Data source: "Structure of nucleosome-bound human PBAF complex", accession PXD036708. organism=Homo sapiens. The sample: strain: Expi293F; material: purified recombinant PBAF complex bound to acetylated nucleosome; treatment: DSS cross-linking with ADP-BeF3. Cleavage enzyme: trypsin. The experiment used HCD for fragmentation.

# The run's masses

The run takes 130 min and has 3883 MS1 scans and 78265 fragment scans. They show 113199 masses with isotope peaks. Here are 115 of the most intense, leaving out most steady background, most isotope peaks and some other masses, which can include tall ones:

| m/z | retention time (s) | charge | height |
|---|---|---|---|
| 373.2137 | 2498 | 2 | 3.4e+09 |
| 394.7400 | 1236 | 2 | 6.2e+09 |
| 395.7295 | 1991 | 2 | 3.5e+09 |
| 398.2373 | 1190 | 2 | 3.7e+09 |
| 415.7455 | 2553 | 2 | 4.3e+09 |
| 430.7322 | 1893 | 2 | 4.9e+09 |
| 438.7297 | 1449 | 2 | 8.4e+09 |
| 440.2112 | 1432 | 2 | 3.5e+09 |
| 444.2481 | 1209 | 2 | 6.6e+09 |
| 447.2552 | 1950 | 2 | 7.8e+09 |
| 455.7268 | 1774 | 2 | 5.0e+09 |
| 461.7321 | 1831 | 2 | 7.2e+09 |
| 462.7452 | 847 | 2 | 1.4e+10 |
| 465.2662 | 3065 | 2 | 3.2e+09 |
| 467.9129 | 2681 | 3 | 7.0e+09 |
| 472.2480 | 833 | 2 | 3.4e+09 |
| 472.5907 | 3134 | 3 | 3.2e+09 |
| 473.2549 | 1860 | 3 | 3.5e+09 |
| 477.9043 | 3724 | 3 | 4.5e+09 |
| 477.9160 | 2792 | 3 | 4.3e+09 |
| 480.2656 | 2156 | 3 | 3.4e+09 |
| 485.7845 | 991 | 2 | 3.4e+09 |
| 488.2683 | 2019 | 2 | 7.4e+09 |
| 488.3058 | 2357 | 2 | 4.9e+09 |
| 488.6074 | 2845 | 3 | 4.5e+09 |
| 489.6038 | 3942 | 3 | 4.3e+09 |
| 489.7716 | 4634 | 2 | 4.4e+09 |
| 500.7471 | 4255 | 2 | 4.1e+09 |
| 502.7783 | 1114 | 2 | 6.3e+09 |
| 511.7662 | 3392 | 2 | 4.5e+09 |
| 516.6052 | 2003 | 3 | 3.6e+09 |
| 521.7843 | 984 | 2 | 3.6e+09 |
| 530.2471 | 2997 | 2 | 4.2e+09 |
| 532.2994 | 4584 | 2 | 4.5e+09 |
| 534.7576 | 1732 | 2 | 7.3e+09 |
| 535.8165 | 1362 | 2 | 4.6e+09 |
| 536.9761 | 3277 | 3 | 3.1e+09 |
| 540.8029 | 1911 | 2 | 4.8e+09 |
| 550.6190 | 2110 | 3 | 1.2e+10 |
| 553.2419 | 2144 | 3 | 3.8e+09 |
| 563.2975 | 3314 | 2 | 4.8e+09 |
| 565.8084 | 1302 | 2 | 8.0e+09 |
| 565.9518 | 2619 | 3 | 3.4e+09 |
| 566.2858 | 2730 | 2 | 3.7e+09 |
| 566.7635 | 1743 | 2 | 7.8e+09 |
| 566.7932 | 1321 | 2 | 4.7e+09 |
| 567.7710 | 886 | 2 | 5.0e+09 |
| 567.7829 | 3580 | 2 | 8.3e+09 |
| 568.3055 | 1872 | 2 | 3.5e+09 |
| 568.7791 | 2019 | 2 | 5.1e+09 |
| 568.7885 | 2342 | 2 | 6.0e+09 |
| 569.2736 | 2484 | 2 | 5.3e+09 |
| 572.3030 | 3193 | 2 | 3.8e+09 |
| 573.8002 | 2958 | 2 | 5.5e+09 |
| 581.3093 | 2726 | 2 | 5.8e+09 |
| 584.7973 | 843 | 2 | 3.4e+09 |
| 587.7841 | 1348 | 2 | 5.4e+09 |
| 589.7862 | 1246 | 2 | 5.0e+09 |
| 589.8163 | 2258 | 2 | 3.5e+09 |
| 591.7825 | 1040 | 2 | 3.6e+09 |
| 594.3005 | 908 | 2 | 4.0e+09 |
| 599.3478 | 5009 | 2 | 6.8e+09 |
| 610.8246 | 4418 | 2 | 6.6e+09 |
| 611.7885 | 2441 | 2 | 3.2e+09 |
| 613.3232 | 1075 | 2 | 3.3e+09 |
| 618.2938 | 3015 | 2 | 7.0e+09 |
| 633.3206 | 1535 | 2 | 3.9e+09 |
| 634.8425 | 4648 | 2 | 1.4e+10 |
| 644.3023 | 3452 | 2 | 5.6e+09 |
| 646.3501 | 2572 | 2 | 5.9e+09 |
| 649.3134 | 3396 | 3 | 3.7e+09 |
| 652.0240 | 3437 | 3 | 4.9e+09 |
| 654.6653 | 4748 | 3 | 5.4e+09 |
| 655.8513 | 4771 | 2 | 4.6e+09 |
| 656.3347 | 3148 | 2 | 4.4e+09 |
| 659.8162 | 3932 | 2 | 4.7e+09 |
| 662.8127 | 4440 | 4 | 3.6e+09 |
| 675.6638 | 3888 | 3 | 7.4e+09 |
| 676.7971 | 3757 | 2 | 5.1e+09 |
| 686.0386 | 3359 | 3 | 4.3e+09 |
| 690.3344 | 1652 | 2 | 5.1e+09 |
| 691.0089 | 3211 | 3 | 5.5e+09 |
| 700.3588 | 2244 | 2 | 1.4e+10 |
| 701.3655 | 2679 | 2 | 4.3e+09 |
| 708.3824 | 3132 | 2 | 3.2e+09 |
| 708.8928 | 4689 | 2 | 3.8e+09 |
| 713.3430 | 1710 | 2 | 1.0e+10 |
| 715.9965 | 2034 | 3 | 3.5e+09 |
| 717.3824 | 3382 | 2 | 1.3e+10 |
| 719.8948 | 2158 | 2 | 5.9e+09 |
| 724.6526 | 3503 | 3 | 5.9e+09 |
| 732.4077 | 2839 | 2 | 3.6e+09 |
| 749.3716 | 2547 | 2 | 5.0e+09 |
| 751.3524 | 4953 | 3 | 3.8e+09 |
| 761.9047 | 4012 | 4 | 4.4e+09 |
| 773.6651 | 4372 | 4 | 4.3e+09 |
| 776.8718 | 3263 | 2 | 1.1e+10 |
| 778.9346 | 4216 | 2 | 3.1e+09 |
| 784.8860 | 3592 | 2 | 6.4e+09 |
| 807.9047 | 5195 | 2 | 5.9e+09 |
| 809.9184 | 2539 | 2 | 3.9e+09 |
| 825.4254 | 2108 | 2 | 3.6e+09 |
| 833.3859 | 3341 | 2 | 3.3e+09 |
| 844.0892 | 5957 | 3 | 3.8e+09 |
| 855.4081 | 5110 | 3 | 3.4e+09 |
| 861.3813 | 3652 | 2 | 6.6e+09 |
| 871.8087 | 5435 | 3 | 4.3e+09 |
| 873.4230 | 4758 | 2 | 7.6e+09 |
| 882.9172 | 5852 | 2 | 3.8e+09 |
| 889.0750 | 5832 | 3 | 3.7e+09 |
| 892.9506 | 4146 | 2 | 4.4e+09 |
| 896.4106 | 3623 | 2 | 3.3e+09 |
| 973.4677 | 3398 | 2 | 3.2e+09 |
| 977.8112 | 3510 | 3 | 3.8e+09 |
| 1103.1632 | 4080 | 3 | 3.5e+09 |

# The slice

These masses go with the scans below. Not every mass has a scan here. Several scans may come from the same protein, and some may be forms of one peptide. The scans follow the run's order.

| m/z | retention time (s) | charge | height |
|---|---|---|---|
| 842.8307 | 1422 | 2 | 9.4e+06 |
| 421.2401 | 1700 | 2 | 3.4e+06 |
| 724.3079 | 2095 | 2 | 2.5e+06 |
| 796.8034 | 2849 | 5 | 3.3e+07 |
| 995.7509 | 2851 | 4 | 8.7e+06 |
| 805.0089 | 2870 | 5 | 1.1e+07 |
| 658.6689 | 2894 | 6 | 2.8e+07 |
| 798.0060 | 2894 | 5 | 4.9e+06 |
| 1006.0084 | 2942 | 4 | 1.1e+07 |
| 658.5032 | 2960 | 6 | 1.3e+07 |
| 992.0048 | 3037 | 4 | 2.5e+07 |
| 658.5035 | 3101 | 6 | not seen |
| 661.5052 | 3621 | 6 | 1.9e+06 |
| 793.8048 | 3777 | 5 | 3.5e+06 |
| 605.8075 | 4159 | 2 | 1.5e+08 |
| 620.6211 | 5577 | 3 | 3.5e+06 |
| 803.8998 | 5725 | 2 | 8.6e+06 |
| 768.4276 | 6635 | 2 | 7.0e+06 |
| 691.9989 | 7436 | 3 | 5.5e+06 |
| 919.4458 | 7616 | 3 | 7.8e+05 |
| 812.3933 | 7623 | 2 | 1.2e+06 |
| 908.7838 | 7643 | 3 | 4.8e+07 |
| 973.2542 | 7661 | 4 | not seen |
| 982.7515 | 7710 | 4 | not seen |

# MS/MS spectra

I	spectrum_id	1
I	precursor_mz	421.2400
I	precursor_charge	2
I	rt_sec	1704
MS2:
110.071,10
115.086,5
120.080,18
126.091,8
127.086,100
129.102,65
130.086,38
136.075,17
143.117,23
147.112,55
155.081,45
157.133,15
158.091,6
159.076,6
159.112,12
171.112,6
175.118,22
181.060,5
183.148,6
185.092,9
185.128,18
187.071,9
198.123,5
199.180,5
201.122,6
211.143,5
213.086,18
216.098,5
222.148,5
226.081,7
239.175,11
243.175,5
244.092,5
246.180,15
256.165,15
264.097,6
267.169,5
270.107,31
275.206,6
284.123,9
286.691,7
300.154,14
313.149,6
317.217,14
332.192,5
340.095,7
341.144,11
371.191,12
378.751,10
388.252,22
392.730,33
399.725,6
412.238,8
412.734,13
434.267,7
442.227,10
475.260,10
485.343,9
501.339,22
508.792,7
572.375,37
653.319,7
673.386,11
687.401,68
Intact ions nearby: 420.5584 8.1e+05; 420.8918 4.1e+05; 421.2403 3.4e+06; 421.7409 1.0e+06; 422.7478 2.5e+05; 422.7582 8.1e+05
Best candidate: GPDALAAVK (very high, 99%)
Protein: AT-rich interactive domain-containing protein 2 (ARID2, Q68CP9)
Peak assignments: 147.11 -> y1; 246.18 -> y2; 317.22 -> y3; 388.25 -> y4; 501.34 -> y5; 572.38 -> y6; 286.69 -> y6++; 687.40 -> y7; 392.73 -> y8++; 155.08 -> b2; 270.11 -> b3; 341.14 -> b4; 129.10 -> y1-H2O; 130.09 -> y1-NH3; 127.09 -> a2; 313.15 -> a4; 412.24 -> p-H2O++; 143.12 -> int. AV-CO; 157.13 -> int. AL-CO; 159.08 -> int. DA-CO; 171.11 -> int. AV; 185.09 -> int. PD-CO; 185.13 -> int. AL; 187.07 -> int. DA; 213.09 -> int. PD; 256.17 -> int. ALA; 284.12 -> int. PDA; 300.15 -> int. DAL; 371.19 -> int. DALA

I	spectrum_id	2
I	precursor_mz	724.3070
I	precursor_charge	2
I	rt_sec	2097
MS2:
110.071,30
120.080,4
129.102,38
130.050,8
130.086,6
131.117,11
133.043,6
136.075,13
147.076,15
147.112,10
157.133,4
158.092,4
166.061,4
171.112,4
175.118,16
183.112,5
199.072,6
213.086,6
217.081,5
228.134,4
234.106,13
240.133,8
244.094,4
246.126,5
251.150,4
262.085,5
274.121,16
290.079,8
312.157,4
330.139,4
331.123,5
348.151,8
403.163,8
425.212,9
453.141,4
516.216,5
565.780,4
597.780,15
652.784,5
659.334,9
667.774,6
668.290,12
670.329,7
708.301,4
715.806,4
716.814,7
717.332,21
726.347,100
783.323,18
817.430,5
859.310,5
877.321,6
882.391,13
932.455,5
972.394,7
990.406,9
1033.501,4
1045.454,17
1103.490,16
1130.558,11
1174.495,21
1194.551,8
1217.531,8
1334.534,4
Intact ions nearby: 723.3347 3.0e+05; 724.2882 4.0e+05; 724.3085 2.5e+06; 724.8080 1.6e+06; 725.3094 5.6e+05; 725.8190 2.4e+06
Best candidate: IC[+57.0215]EYVDQDSYR (very high, 99%)
Protein: AT-rich interactive domain-containing protein 2 (ARID2, Q68CP9)
Peak assignments: 175.12 -> y1; 425.21 -> y3; 668.29 -> y5; 783.32 -> y6; 882.39 -> y7; 1045.45 -> y8; 1174.50 -> y9; 1334.53 -> y10; 274.12 -> b2; 403.16 -> b3; 158.09 -> y1-NH3; 246.13 -> a2; 331.12 -> int. QDS; 453.14 -> int. C[+57.0215]EY; 133.04 -> imm. C(cam); 136.08 -> imm. Y

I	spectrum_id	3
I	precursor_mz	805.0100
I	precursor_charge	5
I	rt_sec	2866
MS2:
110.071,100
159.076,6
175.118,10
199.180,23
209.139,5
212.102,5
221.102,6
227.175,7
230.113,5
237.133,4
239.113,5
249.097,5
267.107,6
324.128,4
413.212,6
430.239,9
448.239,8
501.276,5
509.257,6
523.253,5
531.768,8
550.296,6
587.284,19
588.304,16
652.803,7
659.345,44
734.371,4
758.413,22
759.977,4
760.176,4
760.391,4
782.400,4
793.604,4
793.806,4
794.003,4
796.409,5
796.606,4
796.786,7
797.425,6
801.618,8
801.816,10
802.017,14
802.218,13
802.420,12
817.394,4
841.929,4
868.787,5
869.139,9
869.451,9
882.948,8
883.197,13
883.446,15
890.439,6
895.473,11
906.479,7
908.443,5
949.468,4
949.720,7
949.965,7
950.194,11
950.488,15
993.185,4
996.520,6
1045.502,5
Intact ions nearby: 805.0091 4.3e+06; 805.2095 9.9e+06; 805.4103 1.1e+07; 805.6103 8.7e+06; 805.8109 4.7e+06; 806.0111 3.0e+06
Best candidate: LIEH[+57.0215]PSSSHQMLSEIRPQAIEQVQTQTHVASAPASR (very low, 20%); or [+57.0215]-LIEHPSSSHQMLSEIRPQAIEQVQTQTHVASAPASR (very low, 15%); or LIE[+57.0215]HPSSSHQMLSEIRPQAIEQVQTQTHVASAPASR (very low, 5%)
These differ only in where the modification sits.
Protein: AT-rich interactive domain-containing protein 2 (ARID2, Q68CP9), if the peptide is right
Peak assignments for the first candidate: 175.12 -> y1; 430.24 -> y4; 501.28 -> y5; 588.30 -> y6; 659.35 -> y7; 758.41 -> y8; 895.47 -> y9; 448.24 -> y9++; 996.52 -> y10; 868.79 -> y24+++; 906.48 -> y25+++; 227.18 -> b2; 550.30 -> b4; 908.44 -> b8; 1045.50 -> b9; 523.25 -> b9++; 587.28 -> b10++; 652.80 -> b11++; 413.21 -> y4-NH3; 782.40 -> y15-NH3++; 890.44 -> b8-H2O; 199.18 -> a2; 159.08 -> int. AS; 209.14 -> int. HV-CO; 212.10 -> int. QT-H2O; 221.10 -> int. TH-H2O; 230.11 -> int. QT; 237.13 -> int. HV; 239.11 -> int. TH; 324.13 -> int. EH[+57.0215]; 110.07 -> imm. H

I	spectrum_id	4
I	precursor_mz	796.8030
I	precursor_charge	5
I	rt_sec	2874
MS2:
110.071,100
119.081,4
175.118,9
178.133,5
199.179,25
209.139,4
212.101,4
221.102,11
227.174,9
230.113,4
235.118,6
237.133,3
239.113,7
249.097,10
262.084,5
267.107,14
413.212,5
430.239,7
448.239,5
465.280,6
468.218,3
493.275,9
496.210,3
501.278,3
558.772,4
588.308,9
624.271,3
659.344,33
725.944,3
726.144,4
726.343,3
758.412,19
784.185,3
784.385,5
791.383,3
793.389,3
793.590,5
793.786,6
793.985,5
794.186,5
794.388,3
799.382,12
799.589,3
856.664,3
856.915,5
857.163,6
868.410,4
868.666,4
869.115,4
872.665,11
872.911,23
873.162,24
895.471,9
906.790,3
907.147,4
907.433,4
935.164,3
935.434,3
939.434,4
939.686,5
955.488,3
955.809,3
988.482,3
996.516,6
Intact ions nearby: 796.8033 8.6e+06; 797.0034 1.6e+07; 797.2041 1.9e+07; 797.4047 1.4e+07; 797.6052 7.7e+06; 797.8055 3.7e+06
Best candidate: LIEHPSSSHQM[+15.9949]LSEIRPQAIEQVQTQTHVASAPASR (high, 90%)
Protein: AT-rich interactive domain-containing protein 2 (ARID2, Q68CP9)
Peak assignments: 175.12 -> y1; 430.24 -> y4; 501.28 -> y5; 588.31 -> y6; 659.34 -> y7; 758.41 -> y8; 895.47 -> y9; 448.24 -> y9++; 996.52 -> y10; 955.49 -> y26+++; 227.17 -> b2; 493.28 -> b4; 988.48 -> b9; 558.77 -> b10++; 413.21 -> y4-NH3; 199.18 -> a2; 465.28 -> a4; 209.14 -> int. HV-CO; 212.10 -> int. QT-H2O; 221.10 -> int. TH-H2O; 230.11 -> int. QT; 235.12 -> int. HP; 237.13 -> int. HV; 239.11 -> int. TH; 249.10 -> int. EH-H2O; 267.11 -> int. EH; 468.22 -> int. TQTH; 496.21 -> int. PSSSH; 624.27 -> int. PSSSHQ; 110.07 -> imm. H

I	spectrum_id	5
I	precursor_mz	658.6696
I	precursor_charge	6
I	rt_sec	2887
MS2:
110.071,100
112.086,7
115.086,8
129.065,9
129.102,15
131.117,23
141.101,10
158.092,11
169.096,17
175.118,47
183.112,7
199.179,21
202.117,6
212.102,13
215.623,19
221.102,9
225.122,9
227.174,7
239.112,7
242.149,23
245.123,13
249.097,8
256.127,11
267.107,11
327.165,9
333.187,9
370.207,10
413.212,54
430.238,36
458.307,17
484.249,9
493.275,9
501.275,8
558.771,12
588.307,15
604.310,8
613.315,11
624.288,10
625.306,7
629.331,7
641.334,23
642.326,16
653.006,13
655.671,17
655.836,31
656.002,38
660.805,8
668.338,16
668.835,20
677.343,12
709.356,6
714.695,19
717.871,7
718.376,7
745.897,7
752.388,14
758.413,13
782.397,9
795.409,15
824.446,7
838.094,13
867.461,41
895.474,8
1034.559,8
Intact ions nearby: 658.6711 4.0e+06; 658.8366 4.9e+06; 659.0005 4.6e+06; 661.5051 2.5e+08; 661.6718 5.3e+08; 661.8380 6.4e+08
Best candidate: LIEHPSSSHQMLSEIRPQAIEQVQ[-17.0265]TQTHVASAPASR (very low, 15%); or LIEHPSSSHQMLSEIRPQAIEQ[-17.0265]VQTQTHVASAPASR (very low, 15%)
These differ only in where the modification sits.
Protein: AT-rich interactive domain-containing protein 2 (ARID2, Q68CP9), if the peptide is right
Peak assignments for the first candidate: 175.12 -> y1; 333.19 -> y3; 430.24 -> y4; 215.62 -> y4++; 501.28 -> y5; 588.31 -> y6; 758.41 -> y8; 895.47 -> y9; 613.32 -> y12++; 668.84 -> y13++; 782.40 -> y15++; 227.17 -> b2; 493.28 -> b4; 558.77 -> b10++; 624.29 -> b11++; 714.70 -> b19+++; 752.39 -> b20+++; 795.41 -> b21+++; 838.09 -> b22+++; 158.09 -> y1-NH3; 245.12 -> y2-NH3; 413.21 -> y4-NH3; 484.25 -> y5-NH3; 641.33 -> y7-H2O; 642.33 -> y7-NH3; 604.31 -> y12-H2O++; 709.36 -> y14-H2O++; 199.18 -> a2; 655.67 -> p-H2O^6; 655.84 -> p-NH3^6; 141.10 -> int. AP-CO; 169.10 -> int. AP; 221.10 -> int. TH-H2O; 239.11 -> int. TH; 249.10 -> int. EH-H2O; 256.13 -> int. SAP; 267.11 -> int. EH; 327.17 -> int. ASAP; 110.07 -> imm. H; 112.09 -> imm. R-NH3; 656.00 -> p-NH3^6 isotope

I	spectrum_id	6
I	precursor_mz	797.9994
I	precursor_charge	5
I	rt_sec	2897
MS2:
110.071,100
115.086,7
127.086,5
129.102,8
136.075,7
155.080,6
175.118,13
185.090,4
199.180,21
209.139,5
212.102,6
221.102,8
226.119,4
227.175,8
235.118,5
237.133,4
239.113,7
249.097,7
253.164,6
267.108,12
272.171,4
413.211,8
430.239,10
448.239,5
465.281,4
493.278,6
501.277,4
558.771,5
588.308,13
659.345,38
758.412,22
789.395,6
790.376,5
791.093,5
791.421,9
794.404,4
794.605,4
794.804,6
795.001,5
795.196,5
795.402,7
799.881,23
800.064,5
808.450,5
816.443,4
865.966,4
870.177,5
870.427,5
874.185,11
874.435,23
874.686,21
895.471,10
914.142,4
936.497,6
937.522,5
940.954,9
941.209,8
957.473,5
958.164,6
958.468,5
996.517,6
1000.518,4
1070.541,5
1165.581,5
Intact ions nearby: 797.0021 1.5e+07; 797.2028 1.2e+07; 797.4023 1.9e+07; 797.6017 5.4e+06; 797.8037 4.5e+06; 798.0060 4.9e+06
Best candidate: LIEHPSSSHQMLSEIRPQAIEQVQTQTHVASAPASR with a sodium ion in place of a proton (+21.982 Da) (unlocalised) (low, 40%)
Protein: AT-rich interactive domain-containing protein 2 (ARID2, Q68CP9), if the peptide is right
Peak assignments: 175.12 -> y1; 430.24 -> y4; 501.28 -> y5; 588.31 -> y6; 659.35 -> y7; 758.41 -> y8; 895.47 -> y9; 448.24 -> y9++; 996.52 -> y10; 227.18 -> b2; 493.28 -> b4; 558.77 -> b10++; 413.21 -> y4-NH3; 199.18 -> a2; 465.28 -> a4; 794.40 -> p-H2O^5; 185.09 -> int. PS; 209.14 -> int. HV-CO; 221.10 -> int. TH-H2O; 226.12 -> int. PQ; 235.12 -> int. HP; 237.13 -> int. HV; 239.11 -> int. TH; 249.10 -> int. EH-H2O; 267.11 -> int. EH; 110.07 -> imm. H; 794.61 -> p-H2O^5 isotope; 794.80 -> p-H2O^5 2nd isotope; 795.00 -> p-H2O^5 3rd isotope

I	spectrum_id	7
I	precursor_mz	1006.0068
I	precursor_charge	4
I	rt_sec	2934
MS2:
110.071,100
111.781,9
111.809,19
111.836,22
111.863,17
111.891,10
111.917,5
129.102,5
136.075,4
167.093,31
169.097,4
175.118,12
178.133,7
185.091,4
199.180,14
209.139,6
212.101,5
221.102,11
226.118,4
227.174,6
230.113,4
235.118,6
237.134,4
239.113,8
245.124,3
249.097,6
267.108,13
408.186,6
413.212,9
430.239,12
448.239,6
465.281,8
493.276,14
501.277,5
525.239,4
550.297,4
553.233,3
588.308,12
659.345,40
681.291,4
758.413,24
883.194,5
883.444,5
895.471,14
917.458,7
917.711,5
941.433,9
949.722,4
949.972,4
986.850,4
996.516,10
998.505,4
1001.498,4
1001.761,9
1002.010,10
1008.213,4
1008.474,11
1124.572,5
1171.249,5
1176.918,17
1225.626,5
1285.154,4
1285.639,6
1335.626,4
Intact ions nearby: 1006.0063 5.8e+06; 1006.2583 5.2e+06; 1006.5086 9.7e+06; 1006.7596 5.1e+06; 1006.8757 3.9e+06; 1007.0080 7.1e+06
Best candidate: unknown

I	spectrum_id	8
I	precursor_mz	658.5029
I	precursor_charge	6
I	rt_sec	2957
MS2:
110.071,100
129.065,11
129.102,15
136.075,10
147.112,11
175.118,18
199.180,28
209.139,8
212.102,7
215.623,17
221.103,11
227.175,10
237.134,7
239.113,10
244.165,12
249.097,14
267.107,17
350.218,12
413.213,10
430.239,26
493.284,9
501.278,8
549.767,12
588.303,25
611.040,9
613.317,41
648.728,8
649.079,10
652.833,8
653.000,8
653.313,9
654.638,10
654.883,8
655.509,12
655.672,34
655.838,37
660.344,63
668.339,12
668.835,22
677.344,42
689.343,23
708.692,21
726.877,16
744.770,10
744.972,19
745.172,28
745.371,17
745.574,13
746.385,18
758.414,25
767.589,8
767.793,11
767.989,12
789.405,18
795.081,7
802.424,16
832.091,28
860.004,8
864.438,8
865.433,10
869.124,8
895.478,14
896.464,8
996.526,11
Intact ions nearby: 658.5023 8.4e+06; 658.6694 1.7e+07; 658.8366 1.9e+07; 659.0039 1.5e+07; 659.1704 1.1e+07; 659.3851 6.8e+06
Best candidate: LIEHPSS[-18.0106]SHQMLSEIRPQAIEQVQTQTHVASAPASR (very low, 10%); or LIEHPS[-18.0106]SSHQMLSEIRPQAIEQVQTQTHVASAPASR (very low, 10%); or LIEHPSSS[-18.0106]HQMLSEIRPQAIEQVQTQTHVASAPASR (very low, 10%)
These differ only in where the modification sits.
Protein: AT-rich interactive domain-containing protein 2 (ARID2, Q68CP9), if the peptide is right
Peak assignments for the first candidate: 175.12 -> y1; 430.24 -> y4; 215.62 -> y4++; 501.28 -> y5; 588.30 -> y6; 758.41 -> y8; 895.48 -> y9; 996.53 -> y10; 613.32 -> y12++; 677.34 -> y13++; 726.88 -> y14++; 227.18 -> b2; 493.28 -> b4; 746.39 -> b7; 549.77 -> b10++; 708.69 -> b19+++; 789.41 -> b21+++; 832.09 -> b22+++; 413.21 -> y4-NH3; 668.34 -> y13-H2O++; 668.84 -> y13-NH3++; 199.18 -> a2; 655.51 -> p-H2O^6; 655.67 -> p-NH3^6; 209.14 -> int. HV-CO; 221.10 -> int. TH-H2O; 237.13 -> int. HV; 239.11 -> int. TH; 249.10 -> int. EH-H2O; 267.11 -> int. EH; 110.07 -> imm. H; 655.84 -> p-NH3^6 isotope

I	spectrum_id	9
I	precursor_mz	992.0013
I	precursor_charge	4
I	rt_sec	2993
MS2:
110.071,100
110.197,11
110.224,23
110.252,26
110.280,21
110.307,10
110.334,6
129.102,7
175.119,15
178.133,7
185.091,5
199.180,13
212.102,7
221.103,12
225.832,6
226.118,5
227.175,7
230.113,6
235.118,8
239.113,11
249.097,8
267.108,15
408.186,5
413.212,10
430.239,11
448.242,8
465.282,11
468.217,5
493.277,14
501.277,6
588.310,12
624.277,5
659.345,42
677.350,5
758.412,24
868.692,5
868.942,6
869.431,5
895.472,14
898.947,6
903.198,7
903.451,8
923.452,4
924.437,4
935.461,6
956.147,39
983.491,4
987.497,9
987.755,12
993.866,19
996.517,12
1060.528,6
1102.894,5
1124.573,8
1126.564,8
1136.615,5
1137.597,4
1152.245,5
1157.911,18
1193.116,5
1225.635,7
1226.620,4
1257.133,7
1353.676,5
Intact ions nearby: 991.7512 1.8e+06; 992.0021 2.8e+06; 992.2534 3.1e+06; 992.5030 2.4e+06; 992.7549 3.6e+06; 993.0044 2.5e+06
Best candidate: LIEHPSSSHQMLSEIRPQAIEQVQTQTHVASAPASR isolated at M+1 (very low, 35%); or LIEHPSSSHQMLSEIRPQ[+0.9840]AIEQVQTQTHVASAPASR (very low, 25%); or LIEHPSSSHQMLSEIRPQAIEQ[+0.9840]VQTQTHVASAPASR (very low, 20%); or LIEHPSSSHQ[+0.9840]MLSEIRPQAIEQVQTQTHVASAPASR (very low, 5%)
Protein: AT-rich interactive domain-containing protein 2 (ARID2, Q68CP9)
Peak assignments for the first candidate: 175.12 -> y1; 430.24 -> y4; 501.28 -> y5; 588.31 -> y6; 659.35 -> y7; 758.41 -> y8; 895.47 -> y9; 448.24 -> y9++; 996.52 -> y10; 1124.57 -> y11; 1225.64 -> y12; 1353.68 -> y13; 1157.91 -> y32+++; 227.18 -> b2; 493.28 -> b4; 677.35 -> b6; 923.45 -> b16++; 413.21 -> y4-NH3; 903.45 -> y17-NH3++; 199.18 -> a2; 465.28 -> a4; 987.50 -> p-NH3++++; 185.09 -> int. PS; 212.10 -> int. QT-H2O; 221.10 -> int. TH-H2O; 226.12 -> int. PQ; 230.11 -> int. QT; 235.12 -> int. HP; 239.11 -> int. TH; 249.10 -> int. EH-H2O; 267.11 -> int. EH; 468.22 -> int. TQTH; 110.07 -> imm. H; 987.76 -> p-NH3++++ isotope

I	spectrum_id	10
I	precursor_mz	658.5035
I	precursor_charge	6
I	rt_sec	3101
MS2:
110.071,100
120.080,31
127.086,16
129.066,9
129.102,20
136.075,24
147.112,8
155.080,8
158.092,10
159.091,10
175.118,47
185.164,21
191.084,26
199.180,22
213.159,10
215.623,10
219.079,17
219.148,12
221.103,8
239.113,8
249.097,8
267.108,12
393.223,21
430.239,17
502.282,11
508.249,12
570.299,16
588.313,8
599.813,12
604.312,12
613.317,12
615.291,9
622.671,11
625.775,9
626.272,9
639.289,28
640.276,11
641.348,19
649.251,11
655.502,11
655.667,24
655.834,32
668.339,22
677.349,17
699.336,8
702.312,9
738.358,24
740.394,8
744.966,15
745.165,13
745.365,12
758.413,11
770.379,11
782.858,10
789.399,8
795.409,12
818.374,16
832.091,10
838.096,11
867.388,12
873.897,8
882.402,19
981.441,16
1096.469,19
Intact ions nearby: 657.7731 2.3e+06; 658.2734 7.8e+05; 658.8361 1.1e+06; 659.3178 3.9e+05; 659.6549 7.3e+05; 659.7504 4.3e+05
Best candidate: no reliable match

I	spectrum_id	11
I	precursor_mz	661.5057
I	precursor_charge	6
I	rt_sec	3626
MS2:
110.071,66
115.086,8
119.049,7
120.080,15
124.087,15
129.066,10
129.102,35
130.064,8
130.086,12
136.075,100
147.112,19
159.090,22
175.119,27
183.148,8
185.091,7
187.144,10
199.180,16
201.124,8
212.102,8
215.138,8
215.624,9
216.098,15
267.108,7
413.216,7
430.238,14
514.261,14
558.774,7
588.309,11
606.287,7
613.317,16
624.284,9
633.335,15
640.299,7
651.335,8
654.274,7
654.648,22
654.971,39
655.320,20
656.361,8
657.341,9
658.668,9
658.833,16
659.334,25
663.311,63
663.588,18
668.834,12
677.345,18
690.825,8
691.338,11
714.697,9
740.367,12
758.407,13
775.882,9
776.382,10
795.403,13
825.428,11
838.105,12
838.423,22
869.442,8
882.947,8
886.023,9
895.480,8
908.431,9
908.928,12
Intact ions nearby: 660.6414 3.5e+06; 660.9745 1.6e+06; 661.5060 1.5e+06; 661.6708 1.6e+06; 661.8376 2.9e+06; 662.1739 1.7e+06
Relative to scan 4, the neutral mass is about 15.99 Da lighter. Recurring here: that scan's b10++, y1, y4, y6, y8 and y9.
Best candidate: LIEHPSSSHQMLSEIRPQAIEQVQTQTHVASAPASR (high, 90%)
Protein: AT-rich interactive domain-containing protein 2 (ARID2, Q68CP9)
Peak assignments: 175.12 -> y1; 430.24 -> y4; 215.62 -> y4++; 588.31 -> y6; 758.41 -> y8; 895.48 -> y9; 613.32 -> y12++; 677.35 -> y13++; 558.77 -> b10++; 714.70 -> b19+++; 795.40 -> b21+++; 413.22 -> y4-NH3; 668.83 -> y13-NH3++; 199.18 -> a2; 658.67 -> p-NH3^6; 110.07 -> imm. H; 658.83 -> p-NH3^6 isotope

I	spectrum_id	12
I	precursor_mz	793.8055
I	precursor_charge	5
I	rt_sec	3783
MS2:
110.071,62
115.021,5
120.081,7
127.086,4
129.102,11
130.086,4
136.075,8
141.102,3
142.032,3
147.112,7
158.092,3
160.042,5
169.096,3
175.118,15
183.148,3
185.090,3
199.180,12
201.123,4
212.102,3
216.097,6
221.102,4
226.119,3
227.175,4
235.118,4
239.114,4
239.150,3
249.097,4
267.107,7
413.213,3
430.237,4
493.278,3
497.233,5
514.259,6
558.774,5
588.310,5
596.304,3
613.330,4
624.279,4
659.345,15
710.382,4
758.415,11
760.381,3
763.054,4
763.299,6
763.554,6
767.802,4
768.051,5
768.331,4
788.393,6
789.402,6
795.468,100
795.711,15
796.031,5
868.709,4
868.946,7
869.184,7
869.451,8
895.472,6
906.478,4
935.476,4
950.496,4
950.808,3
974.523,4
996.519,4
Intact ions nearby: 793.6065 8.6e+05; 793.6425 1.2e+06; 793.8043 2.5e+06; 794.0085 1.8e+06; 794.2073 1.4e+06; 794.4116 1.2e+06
Best candidate: LIEHPSSSHQMLSEIRPQAIEQVQTQTHVASAPASR isolated at M+1 (high, 90%)
Protein: AT-rich interactive domain-containing protein 2 (ARID2, Q68CP9)
Peak assignments: 175.12 -> y1; 430.24 -> y4; 588.31 -> y6; 659.35 -> y7; 758.42 -> y8; 895.47 -> y9; 996.52 -> y10; 906.48 -> y25+++; 227.18 -> b2; 493.28 -> b4; 558.77 -> b10++; 158.09 -> y1-NH3; 413.21 -> y4-NH3; 199.18 -> a2; 110.07 -> imm. H

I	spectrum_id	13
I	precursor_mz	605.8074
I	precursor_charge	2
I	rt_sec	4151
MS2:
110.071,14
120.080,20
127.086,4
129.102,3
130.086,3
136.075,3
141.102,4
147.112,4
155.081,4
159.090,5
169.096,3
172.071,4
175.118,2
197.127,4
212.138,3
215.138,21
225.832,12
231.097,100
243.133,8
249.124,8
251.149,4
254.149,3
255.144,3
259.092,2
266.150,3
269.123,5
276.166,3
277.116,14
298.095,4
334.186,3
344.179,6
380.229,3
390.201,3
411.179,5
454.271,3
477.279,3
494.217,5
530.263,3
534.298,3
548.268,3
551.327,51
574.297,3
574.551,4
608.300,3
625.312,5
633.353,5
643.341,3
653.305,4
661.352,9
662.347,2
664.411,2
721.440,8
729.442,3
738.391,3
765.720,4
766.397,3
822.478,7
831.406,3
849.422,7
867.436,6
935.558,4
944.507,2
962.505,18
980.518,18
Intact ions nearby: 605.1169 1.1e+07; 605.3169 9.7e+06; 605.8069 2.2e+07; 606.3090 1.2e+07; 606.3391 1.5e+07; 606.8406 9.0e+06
Best candidate: EIIC[+57.0215]HLTLPD (very high, 99%)
Protein: AT-rich interactive domain-containing protein 2 (ARID2, Q68CP9)
Peak assignments: 231.10 -> y2; 344.18 -> y3; 243.13 -> b2; 653.31 -> b5; 867.44 -> b7; 980.52 -> b8; 849.42 -> b7-H2O; 962.51 -> b8-H2O; 215.14 -> a2; 625.31 -> a5; 251.15 -> int. HL; 298.10 -> int. C[+57.0215]H; 411.18 -> int. IC[+57.0215]H; 110.07 -> imm. H

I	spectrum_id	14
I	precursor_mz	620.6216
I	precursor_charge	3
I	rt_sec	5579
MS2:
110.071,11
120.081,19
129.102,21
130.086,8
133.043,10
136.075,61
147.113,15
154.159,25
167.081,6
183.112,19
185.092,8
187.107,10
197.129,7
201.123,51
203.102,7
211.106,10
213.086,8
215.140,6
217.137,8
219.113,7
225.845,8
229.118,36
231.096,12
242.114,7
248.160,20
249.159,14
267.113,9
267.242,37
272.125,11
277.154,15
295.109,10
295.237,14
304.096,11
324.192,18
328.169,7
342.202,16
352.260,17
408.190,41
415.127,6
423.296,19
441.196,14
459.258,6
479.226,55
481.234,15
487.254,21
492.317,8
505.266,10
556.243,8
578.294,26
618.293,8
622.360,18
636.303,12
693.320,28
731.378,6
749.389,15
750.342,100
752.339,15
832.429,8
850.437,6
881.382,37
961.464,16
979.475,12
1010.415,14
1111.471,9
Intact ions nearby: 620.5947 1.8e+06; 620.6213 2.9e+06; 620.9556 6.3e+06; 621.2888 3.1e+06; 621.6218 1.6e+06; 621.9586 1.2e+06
Best candidate: EVLYMLTEMGDVAC[+57.0215]TK (very high, 99%)
Protein: AT-rich interactive domain-containing protein 2 (ARID2, Q68CP9)
Peak assignments: 147.11 -> y1; 248.16 -> y2; 408.19 -> y3; 479.23 -> y4; 578.29 -> y5; 693.32 -> y6; 750.34 -> y7; 881.38 -> y8; 441.20 -> y8++; 1010.42 -> y9; 1111.47 -> y10; 556.24 -> y10++; 229.12 -> b2; 342.20 -> b3; 505.27 -> b4; 636.30 -> b5; 749.39 -> b6; 850.44 -> b7; 979.48 -> b8; 129.10 -> y1-H2O; 130.09 -> y1-NH3; 211.11 -> b2-H2O; 324.19 -> b3-H2O; 487.25 -> b4-H2O; 618.29 -> b5-H2O; 731.38 -> b6-H2O; 832.43 -> b7-H2O; 961.46 -> b8-H2O; 201.12 -> a2; 197.13 -> int. LT-H2O; 203.10 -> int. TE-CO; 213.09 -> int. TE-H2O; 215.14 -> int. LT; 231.10 -> int. TE; 249.16 -> int. LY-CO; 272.13 -> int. GDV; 277.15 -> int. LY; 295.11 -> int. YM; 304.10 -> int. MGD; 133.04 -> imm. C(cam); 136.08 -> imm. Y

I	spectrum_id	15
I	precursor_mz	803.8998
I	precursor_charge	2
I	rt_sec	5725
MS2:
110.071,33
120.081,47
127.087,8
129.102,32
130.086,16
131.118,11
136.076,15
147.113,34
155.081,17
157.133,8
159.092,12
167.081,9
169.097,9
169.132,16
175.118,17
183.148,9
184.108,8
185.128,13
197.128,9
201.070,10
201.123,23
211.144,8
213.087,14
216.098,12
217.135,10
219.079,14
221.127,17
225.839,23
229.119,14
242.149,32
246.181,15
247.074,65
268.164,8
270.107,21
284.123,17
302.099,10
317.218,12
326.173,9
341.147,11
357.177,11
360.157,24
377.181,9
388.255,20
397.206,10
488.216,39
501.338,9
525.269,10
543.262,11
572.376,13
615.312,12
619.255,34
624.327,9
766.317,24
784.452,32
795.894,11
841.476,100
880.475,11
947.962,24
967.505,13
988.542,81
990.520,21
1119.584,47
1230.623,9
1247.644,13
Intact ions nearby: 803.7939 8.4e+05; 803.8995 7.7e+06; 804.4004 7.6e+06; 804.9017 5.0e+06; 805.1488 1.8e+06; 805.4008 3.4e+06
Relative to scan 1, the neutral mass is about 765.32 Da heavier. The peaks in common include scan 1's y1, y2, y3, y4, y5 and y6.
Best candidate: MDIQMFGPDALAAVK (very high, 99%)
Protein: AT-rich interactive domain-containing protein 2 (ARID2, Q68CP9)
Peak assignments: 147.11 -> y1; 246.18 -> y2; 317.22 -> y3; 388.26 -> y4; 501.34 -> y5; 572.38 -> y6; 784.45 -> y8; 841.48 -> y9; 988.54 -> y10; 1119.58 -> y11; 1247.64 -> y12; 624.33 -> y12++; 247.07 -> b2; 360.16 -> b3; 488.22 -> b4; 619.26 -> b5; 766.32 -> b6; 129.10 -> y1-H2O; 130.09 -> y1-NH3; 1230.62 -> y12-NH3; 219.08 -> a2; 127.09 -> int. GP-CO; 155.08 -> int. GP; 157.13 -> int. AL-CO; 185.13 -> int. AL; 201.12 -> int. DI-CO; 213.09 -> int. PD; 229.12 -> int. DI; 242.15 -> int. IQ; 270.11 -> int. GPD; 284.12 -> int. PDA; 341.15 -> int. GPDA; 357.18 -> int. DIQ; 397.21 -> int. PDAL; 120.08 -> imm. F

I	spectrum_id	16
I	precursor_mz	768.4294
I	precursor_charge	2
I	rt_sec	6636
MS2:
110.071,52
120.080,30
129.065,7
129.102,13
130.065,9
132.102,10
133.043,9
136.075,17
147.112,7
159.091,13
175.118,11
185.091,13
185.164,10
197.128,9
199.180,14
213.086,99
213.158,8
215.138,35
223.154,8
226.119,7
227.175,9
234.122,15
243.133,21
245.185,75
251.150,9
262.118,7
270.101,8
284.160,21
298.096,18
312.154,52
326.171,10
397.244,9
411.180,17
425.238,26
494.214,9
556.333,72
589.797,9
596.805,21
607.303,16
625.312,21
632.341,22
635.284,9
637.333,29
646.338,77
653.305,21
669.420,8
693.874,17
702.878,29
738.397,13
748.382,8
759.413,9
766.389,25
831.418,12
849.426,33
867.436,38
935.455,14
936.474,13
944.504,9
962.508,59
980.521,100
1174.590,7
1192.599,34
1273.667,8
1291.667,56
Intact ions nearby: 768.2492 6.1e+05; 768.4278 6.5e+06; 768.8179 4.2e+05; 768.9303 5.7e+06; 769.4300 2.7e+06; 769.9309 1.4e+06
Relative to scan 13, the neutral mass is about 325.24 Da heavier. Recurring here: scan 13's b2, b5, b7 and b8. Shifted by that mass: scan 13's y2 to 556.33 (y5 here), y3 to 669.42 (y6 here).
Best candidate: EIIC[+57.0215]HLTLPDVLL (high, 90%)
Protein: AT-rich interactive domain-containing protein 2 (ARID2, Q68CP9)
Peak assignments: 132.10 -> y1; 245.19 -> y2; 556.33 -> y5; 669.42 -> y6; 243.13 -> b2; 653.31 -> b5; 766.39 -> b6; 867.44 -> b7; 980.52 -> b8; 1192.60 -> b10; 596.81 -> b10++; 1291.67 -> b11; 646.34 -> b11++; 702.88 -> b12++; 227.18 -> y2-H2O; 748.38 -> b6-H2O; 849.43 -> b7-H2O; 962.51 -> b8-H2O; 1174.59 -> b10-H2O; 1273.67 -> b11-H2O; 637.33 -> b11-H2O++; 693.87 -> b12-H2O++; 215.14 -> a2; 625.31 -> a5; 738.40 -> a6; 185.09 -> int. PD-CO; 185.16 -> int. VL-CO; 213.09 -> int. PD; 213.16 -> int. VL; 223.15 -> int. HL-CO; 251.15 -> int. HL; 270.10 -> int. C[+57.0215]H-CO; 298.10 -> int. C[+57.0215]H; 312.15 -> int. PDV; 326.17 -> int. LPD; 411.18 -> int. IC[+57.0215]H; 425.24 -> int. LPDV; 110.07 -> imm. H; 133.04 -> imm. C(cam)

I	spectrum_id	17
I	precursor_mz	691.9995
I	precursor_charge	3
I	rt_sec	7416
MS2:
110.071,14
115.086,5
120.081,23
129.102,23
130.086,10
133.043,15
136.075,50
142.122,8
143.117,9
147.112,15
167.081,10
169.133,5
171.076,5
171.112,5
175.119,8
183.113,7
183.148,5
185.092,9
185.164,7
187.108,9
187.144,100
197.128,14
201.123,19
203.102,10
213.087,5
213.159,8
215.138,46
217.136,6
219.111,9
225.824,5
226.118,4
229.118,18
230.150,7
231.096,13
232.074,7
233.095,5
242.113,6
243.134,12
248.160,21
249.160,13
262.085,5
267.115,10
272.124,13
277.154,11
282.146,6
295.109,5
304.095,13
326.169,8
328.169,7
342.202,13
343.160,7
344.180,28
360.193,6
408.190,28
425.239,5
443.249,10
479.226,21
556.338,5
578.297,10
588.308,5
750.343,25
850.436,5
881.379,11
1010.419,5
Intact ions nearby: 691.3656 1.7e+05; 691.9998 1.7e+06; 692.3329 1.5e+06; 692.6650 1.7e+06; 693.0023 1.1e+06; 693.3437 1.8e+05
Compared with scan 14, this peptide measures about 214.13 Da heavier. The peaks in common include that scan's y1, y2, y3, y4, y5, y7, y8 and y9. Moved by the same mass: that scan's b2 to 443.25 (b4 here), b3 to 556.34 (b5 here), b5 to 850.44 (b7 here).
Best candidate: TLEVLYMLTEMGDVAC[+57.0215]TK (very high, 99%)
Protein: AT-rich interactive domain-containing protein 2 (ARID2, Q68CP9)
Peak assignments: 147.11 -> y1; 248.16 -> y2; 408.19 -> y3; 479.23 -> y4; 578.30 -> y5; 750.34 -> y7; 881.38 -> y8; 1010.42 -> y9; 215.14 -> b2; 344.18 -> b3; 443.25 -> b4; 556.34 -> b5; 850.44 -> b7; 129.10 -> y1-H2O; 130.09 -> y1-NH3; 230.15 -> y2-H2O; 197.13 -> b2-H2O; 326.17 -> b3-H2O; 425.24 -> b4-H2O; 187.14 -> a2; 143.12 -> int. VA-CO; 171.11 -> int. VA; 185.16 -> int. VL-CO; 201.12 -> int. EV-CO; 203.10 -> int. TE-CO; 213.09 -> int. TE-H2O; 213.16 -> int. VL; 229.12 -> int. EV; 231.10 -> int. TE; 232.07 -> int. AC[+57.0215]; 243.13 -> int. LE; 249.16 -> int. LY-CO; 262.09 -> int. C[+57.0215]T; 267.12 -> int. YM-CO; 272.12 -> int. GDV; 277.15 -> int. LY; 295.11 -> int. YM; 304.10 -> int. MGD; 342.20 -> int. LEV; 343.16 -> int. GDVA; 133.04 -> imm. C(cam); 136.08 -> imm. Y

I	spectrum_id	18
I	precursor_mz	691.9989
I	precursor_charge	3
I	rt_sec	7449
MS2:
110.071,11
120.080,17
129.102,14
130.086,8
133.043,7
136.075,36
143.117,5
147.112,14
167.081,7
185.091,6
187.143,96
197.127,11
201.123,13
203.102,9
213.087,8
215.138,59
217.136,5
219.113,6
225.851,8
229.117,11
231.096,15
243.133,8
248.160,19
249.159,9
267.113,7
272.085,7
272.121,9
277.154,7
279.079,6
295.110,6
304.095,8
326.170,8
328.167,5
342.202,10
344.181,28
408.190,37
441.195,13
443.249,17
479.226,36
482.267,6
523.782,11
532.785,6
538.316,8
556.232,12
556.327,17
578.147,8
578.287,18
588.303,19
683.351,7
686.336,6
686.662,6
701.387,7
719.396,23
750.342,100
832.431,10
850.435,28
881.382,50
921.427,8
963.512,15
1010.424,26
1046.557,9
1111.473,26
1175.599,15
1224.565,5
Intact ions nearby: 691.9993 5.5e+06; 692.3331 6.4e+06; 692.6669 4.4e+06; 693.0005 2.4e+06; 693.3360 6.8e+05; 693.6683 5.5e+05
The same precursor as scan 17. Shared peaks include scan 17's b7, y1, y2, y3, y4, y7, y8 and y9.
Best candidate: TLEVLYMLTEMGDVAC[+57.0215]TK (very high, 99%)
Protein: AT-rich interactive domain-containing protein 2 (ARID2, Q68CP9)
Peak assignments: 147.11 -> y1; 248.16 -> y2; 408.19 -> y3; 479.23 -> y4; 750.34 -> y7; 881.38 -> y8; 441.20 -> y8++; 1010.42 -> y9; 1111.47 -> y10; 1224.57 -> y11; 215.14 -> b2; 344.18 -> b3; 443.25 -> b4; 556.33 -> b5; 719.40 -> b6; 850.44 -> b7; 963.51 -> b8; 129.10 -> y1-H2O; 130.09 -> y1-NH3; 921.43 -> y16-H2O++; 197.13 -> b2-H2O; 326.17 -> b3-H2O; 701.39 -> b6-H2O; 832.43 -> b7-H2O; 1046.56 -> b9-H2O; 1175.60 -> b10-H2O; 187.14 -> a2; 201.12 -> int. EV-CO; 203.10 -> int. TE-CO; 213.09 -> int. TE-H2O; 229.12 -> int. EV; 231.10 -> int. TE; 243.13 -> int. LE; 249.16 -> int. LY-CO; 267.11 -> int. YM-CO; 272.12 -> int. GDV; 277.15 -> int. LY; 295.11 -> int. YM; 304.10 -> int. MGD; 342.20 -> int. LEV; 133.04 -> imm. C(cam); 136.08 -> imm. Y

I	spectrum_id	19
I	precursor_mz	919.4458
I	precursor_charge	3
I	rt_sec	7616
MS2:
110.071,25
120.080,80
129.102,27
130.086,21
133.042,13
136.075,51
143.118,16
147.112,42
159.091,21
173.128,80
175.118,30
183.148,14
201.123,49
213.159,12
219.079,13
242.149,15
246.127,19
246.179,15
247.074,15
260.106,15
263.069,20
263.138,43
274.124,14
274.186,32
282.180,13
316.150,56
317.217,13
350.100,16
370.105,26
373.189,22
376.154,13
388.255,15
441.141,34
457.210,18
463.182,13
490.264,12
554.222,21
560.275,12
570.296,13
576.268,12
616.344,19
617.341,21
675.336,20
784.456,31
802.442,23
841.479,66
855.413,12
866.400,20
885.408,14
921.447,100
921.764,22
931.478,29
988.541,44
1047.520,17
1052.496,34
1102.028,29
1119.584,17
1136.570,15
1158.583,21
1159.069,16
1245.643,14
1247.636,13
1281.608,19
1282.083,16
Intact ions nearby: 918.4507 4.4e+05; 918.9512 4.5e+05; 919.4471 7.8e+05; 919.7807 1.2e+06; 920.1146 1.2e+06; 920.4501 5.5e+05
Relative to scan 15, this peptide measures about 1149.53 Da heavier. The peaks in common include scan 15's y2, y3, y4, y8, y9, y10, y11 and y12.
Best candidate: SIDM[+15.9949]LVC[+57.0215]LVSM[+15.9949]DIQMFGPDALAAVK (very high, 99%)
Protein: AT-rich interactive domain-containing protein 2 (ARID2, Q68CP9)
Peak assignments: 147.11 -> y1; 246.18 -> y2; 317.22 -> y3; 388.26 -> y4; 784.46 -> y8; 841.48 -> y9; 988.54 -> y10; 1119.58 -> y11; 1247.64 -> y12; 855.41 -> y16++; 201.12 -> b2; 316.15 -> b3; 463.18 -> b4; 576.27 -> b5; 675.34 -> b6; 1047.52 -> b9; 129.10 -> y1-H2O; 130.09 -> y1-NH3; 173.13 -> a2; 242.15 -> int. AAV; 350.10 -> int. SM[+15.9949]D; 373.19 -> int. LVC[+57.0215]; 376.15 -> int. IDM[+15.9949]; 120.08 -> imm. F; 133.04 -> imm. C(cam)

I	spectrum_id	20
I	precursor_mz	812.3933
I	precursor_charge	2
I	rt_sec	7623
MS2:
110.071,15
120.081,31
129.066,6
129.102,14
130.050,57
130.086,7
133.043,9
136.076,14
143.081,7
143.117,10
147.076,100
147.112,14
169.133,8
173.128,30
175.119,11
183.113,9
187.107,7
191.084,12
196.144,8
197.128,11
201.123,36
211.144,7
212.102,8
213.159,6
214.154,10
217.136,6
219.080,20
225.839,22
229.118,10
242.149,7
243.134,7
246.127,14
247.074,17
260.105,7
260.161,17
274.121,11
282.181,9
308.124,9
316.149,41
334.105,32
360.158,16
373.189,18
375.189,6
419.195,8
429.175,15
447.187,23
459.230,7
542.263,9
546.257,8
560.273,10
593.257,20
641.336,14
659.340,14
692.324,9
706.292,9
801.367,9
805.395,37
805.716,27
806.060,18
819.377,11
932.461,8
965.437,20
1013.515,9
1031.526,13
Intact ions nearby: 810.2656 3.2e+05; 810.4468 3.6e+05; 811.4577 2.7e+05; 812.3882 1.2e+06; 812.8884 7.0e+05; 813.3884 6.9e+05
Best candidate: SIDMLVC[+57.0215]LVSMDIQ (high, 90%)
Protein: AT-rich interactive domain-containing protein 2 (ARID2, Q68CP9)
Peak assignments: 147.08 -> y1; 260.16 -> y2; 375.19 -> y3; 593.26 -> y5; 692.32 -> y6; 965.44 -> y8; 201.12 -> b2; 316.15 -> b3; 447.19 -> b4; 560.27 -> b5; 659.34 -> b6; 819.38 -> b7; 932.46 -> b8; 1031.53 -> b9; 129.07 -> y1-H2O; 130.05 -> y1-NH3; 242.15 -> y2-H2O; 243.13 -> y2-NH3; 183.11 -> b2-H2O; 429.18 -> b4-H2O; 542.26 -> b5-H2O; 641.34 -> b6-H2O; 801.37 -> b7-H2O; 1013.52 -> b9-H2O; 173.13 -> a2; 419.20 -> a4; 187.11 -> int. VS; 191.08 -> int. SM-CO; 213.16 -> int. LV; 219.08 -> int. SM; 229.12 -> int. ID; 246.13 -> int. C[+57.0215]L-CO; 247.07 -> int. DM; 260.11 -> int. VC[+57.0215]; 274.12 -> int. C[+57.0215]L; 334.11 -> int. SMD; 360.16 -> int. IDM; 373.19 -> int. LVC[+57.0215]; 133.04 -> imm. C(cam)

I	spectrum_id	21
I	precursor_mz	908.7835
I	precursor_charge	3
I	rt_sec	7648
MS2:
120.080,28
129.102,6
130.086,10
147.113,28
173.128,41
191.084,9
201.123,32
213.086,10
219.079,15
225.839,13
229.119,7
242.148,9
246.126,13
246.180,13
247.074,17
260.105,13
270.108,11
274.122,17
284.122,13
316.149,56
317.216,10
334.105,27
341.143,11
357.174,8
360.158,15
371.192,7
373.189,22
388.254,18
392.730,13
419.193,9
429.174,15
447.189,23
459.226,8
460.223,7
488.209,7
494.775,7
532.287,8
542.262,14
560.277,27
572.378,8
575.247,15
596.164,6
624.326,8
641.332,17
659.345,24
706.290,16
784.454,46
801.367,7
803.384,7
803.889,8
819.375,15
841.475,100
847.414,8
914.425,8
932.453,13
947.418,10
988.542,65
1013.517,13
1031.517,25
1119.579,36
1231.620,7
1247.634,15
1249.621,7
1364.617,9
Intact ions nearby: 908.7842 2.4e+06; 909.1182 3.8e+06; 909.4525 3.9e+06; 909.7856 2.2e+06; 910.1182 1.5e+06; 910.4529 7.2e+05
Against scan 19, the neutral mass is about 31.99 Da lighter. Shared peaks include that scan's y2, y3, y4, y8, y9, y10, y11 and y12.
Best candidate: SIDMLVC[+57.0215]LVSMDIQMFGPDALAAVK (very high, 99%)
Protein: AT-rich interactive domain-containing protein 2 (ARID2, Q68CP9)
Peak assignments: 147.11 -> y1; 246.18 -> y2; 317.22 -> y3; 388.25 -> y4; 572.38 -> y6; 784.45 -> y8; 392.73 -> y8++; 841.48 -> y9; 988.54 -> y10; 494.78 -> y10++; 1119.58 -> y11; 1247.63 -> y12; 624.33 -> y12++; 803.89 -> y15++; 847.41 -> y16++; 201.12 -> b2; 316.15 -> b3; 447.19 -> b4; 560.28 -> b5; 659.35 -> b6; 819.38 -> b7; 932.45 -> b8; 1031.52 -> b9; 1364.62 -> b12; 129.10 -> y1-H2O; 130.09 -> y1-NH3; 429.17 -> b4-H2O; 542.26 -> b5-H2O; 641.33 -> b6-H2O; 801.37 -> b7-H2O; 1013.52 -> b9-H2O; 173.13 -> a2; 419.19 -> a4; 191.08 -> int. SM-CO; 213.09 -> int. PD; 219.08 -> int. SM; 229.12 -> int. ID; 242.15 -> int. IQ; 246.13 -> int. C[+57.0215]L-CO; 247.07 -> int. DM; 260.11 -> int. VC[+57.0215]; 270.11 -> int. GPD; 274.12 -> int. C[+57.0215]L; 284.12 -> int. PDA; 334.11 -> int. SMD; 341.14 -> int. GPDA; 357.17 -> int. DIQ; 360.16 -> int. IDM; 371.19 -> int. DALA; 373.19 -> int. LVC[+57.0215]; 459.23 -> int. DMLV; 460.22 -> int. C[+57.0215]LVS; 120.08 -> imm. F

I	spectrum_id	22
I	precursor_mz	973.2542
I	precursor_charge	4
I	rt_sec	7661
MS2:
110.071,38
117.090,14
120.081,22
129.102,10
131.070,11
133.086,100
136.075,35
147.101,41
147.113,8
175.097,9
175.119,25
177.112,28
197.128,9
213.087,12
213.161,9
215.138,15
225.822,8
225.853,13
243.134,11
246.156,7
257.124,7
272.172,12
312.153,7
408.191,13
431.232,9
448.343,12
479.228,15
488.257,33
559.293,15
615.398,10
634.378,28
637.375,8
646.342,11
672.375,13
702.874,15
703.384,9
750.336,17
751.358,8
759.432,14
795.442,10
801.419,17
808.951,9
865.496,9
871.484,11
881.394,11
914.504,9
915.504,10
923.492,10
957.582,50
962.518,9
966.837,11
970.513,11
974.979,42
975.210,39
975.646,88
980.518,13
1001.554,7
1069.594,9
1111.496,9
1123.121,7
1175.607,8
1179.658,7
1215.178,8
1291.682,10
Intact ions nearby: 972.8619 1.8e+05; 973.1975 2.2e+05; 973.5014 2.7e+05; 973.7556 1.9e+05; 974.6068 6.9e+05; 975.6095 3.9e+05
Against scan 17, this peptide measures about 1816.01 Da heavier. Recurring here: scan 17's y1, y3, y4, y7 and y8.
Best candidate: EIIC[+57.0215]HLTLPDVLLVISTLEVLYMLTEMGDVAC[+57.0215]TK (high, 90%)
Protein: AT-rich interactive domain-containing protein 2 (ARID2, Q68CP9)
Peak assignments: 147.11 -> y1; 408.19 -> y3; 479.23 -> y4; 750.34 -> y7; 881.39 -> y8; 1111.50 -> y10; 243.13 -> b2; 980.52 -> b8; 1291.68 -> b11; 646.34 -> b11++; 702.87 -> b12++; 759.43 -> b13++; 808.95 -> b14++; 865.50 -> b15++; 129.10 -> y1-H2O; 962.52 -> b8-H2O; 215.14 -> a2; 312.15 -> int. PDV; 110.07 -> imm. H; 136.08 -> imm. Y

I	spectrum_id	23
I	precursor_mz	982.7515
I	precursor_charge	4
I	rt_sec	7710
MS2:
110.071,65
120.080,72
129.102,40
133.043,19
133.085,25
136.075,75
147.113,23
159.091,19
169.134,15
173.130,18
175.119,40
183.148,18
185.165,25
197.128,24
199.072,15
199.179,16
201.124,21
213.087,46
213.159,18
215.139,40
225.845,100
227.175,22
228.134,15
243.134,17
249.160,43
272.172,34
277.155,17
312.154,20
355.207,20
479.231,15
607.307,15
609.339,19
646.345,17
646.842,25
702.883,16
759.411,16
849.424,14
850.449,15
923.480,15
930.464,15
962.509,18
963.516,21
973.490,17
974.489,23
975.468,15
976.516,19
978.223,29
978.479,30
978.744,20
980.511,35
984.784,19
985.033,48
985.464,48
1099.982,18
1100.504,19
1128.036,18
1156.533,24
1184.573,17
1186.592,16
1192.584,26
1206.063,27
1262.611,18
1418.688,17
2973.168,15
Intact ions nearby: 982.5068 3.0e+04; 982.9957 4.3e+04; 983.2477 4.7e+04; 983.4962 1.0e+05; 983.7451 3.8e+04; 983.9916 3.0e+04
Best candidate: EIIC[+57.0215]HLTLPDVLLVISTLEVLYMLTEM[+15.9949]GDVAC[+57.0215]TK, carrying a sodium ion in place of a proton (+21.982 Da) at an undetermined site (very low, 20%); or EIIC[+57.0215]HLTLPDVLLVISTLEVLYM[+15.9949]LTEMGDVAC[+57.0215]TK, carrying a sodium ion in place of a proton (+21.982 Da) at an undetermined site (very low, 15%)
These differ only in where the modification sits.
Protein: AT-rich interactive domain-containing protein 2 (ARID2, Q68CP9), if the peptide is right
Peak assignments for the first candidate: 147.11 -> y1; 479.23 -> y4; 1099.98 -> y19++; 1156.53 -> y20++; 1206.06 -> y21++; 1262.61 -> y22++; 243.13 -> b2; 980.51 -> b8; 1192.58 -> b10; 646.35 -> b11++; 702.88 -> b12++; 759.41 -> b13++; 129.10 -> y1-H2O; 849.42 -> b7-H2O; 962.51 -> b8-H2O; 215.14 -> a2; 978.22 -> p-H2O++++; 978.48 -> p-NH3++++; 312.15 -> int. PDV; 110.07 -> imm. H; 133.04 -> imm. C(cam); 136.08 -> imm. Y; 646.84 -> b11++ isotope; 963.52 -> b8-H2O isotope

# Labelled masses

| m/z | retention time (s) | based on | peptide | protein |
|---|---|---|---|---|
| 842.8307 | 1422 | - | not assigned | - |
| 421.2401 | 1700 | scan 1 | GPDALAAVK | ARID2 |
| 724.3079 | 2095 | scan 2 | IC[+57.0215]EYVDQDSYR | ARID2 |
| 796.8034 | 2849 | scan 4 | LIEHPSSSHQM[+15.9949]LSEIRPQAIEQVQTQTHVASAPASR | ARID2 |
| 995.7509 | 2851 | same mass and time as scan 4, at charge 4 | LIEHPSSSHQM[+15.9949]LSEIRPQAIEQVQTQTHVASAPASR | ARID2 |
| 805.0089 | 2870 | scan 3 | LIEH[+57.0215]PSSSHQMLSEIRPQAIEQVQTQTHVASAPASR (only a guess) | ARID2, if the peptide is right |
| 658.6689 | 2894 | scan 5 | LIEHPSSSHQMLSEIRPQAIEQVQ[-17.0265]TQTHVASAPASR (only a guess) | ARID2, if the peptide is right |
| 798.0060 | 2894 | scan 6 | LIEHPSSSHQMLSEIRPQAIEQVQTQTHVASAPASR plus a sodium ion in place of a proton (+21.982 Da), site not determined (only a guess) | ARID2, if the peptide is right |
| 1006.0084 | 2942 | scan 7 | not assigned | - |
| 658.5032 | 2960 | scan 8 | LIEHPSS[-18.0106]SHQMLSEIRPQAIEQVQTQTHVASAPASR (only a guess) | ARID2, if the peptide is right |
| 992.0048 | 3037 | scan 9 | LIEHPSSSHQMLSEIRPQAIEQVQTQTHVASAPASR isolated at M+1 (modification uncertain) | ARID2 |
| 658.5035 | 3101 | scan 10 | not assigned | - |
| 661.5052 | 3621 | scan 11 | LIEHPSSSHQMLSEIRPQAIEQVQTQTHVASAPASR | ARID2 |
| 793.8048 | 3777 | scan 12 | LIEHPSSSHQMLSEIRPQAIEQVQTQTHVASAPASR isolated at M+1 | ARID2 |
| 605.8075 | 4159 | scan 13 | EIIC[+57.0215]HLTLPD | ARID2 |
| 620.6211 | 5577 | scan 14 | EVLYMLTEMGDVAC[+57.0215]TK | ARID2 |
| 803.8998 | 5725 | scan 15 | MDIQMFGPDALAAVK | ARID2 |
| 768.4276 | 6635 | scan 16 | EIIC[+57.0215]HLTLPDVLL | ARID2 |
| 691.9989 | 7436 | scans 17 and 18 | TLEVLYMLTEMGDVAC[+57.0215]TK | ARID2 |
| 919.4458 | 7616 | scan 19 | SIDM[+15.9949]LVC[+57.0215]LVSM[+15.9949]DIQMFGPDALAAVK | ARID2 |
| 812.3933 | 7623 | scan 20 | SIDMLVC[+57.0215]LVSMDIQ | ARID2 |
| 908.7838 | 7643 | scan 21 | SIDMLVC[+57.0215]LVSMDIQMFGPDALAAVK | ARID2 |
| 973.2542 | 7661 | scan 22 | EIIC[+57.0215]HLTLPDVLLVISTLEVLYMLTEMGDVAC[+57.0215]TK | ARID2 |
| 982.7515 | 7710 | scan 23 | EIIC[+57.0215]HLTLPDVLLVISTLEVLYMLTEM[+15.9949]GDVAC[+57.0215]TK, carrying a sodium ion in place of a proton (+21.982 Da) at an undetermined site (only a guess) | ARID2, if the peptide is right |

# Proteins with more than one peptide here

- Scans 1, 2, 4, 9, 11, 12, 13, 14, 15, 16, 17, 18, 19, 20, 21 and 22: 11 peptides of AT-rich interactive domain-containing protein 2 (ARID2, Q68CP9). These scans cover residues 391-435 and 442-502 of its 1835 residues. Scans 3, 5, 6, 8 and 23 may belong here too.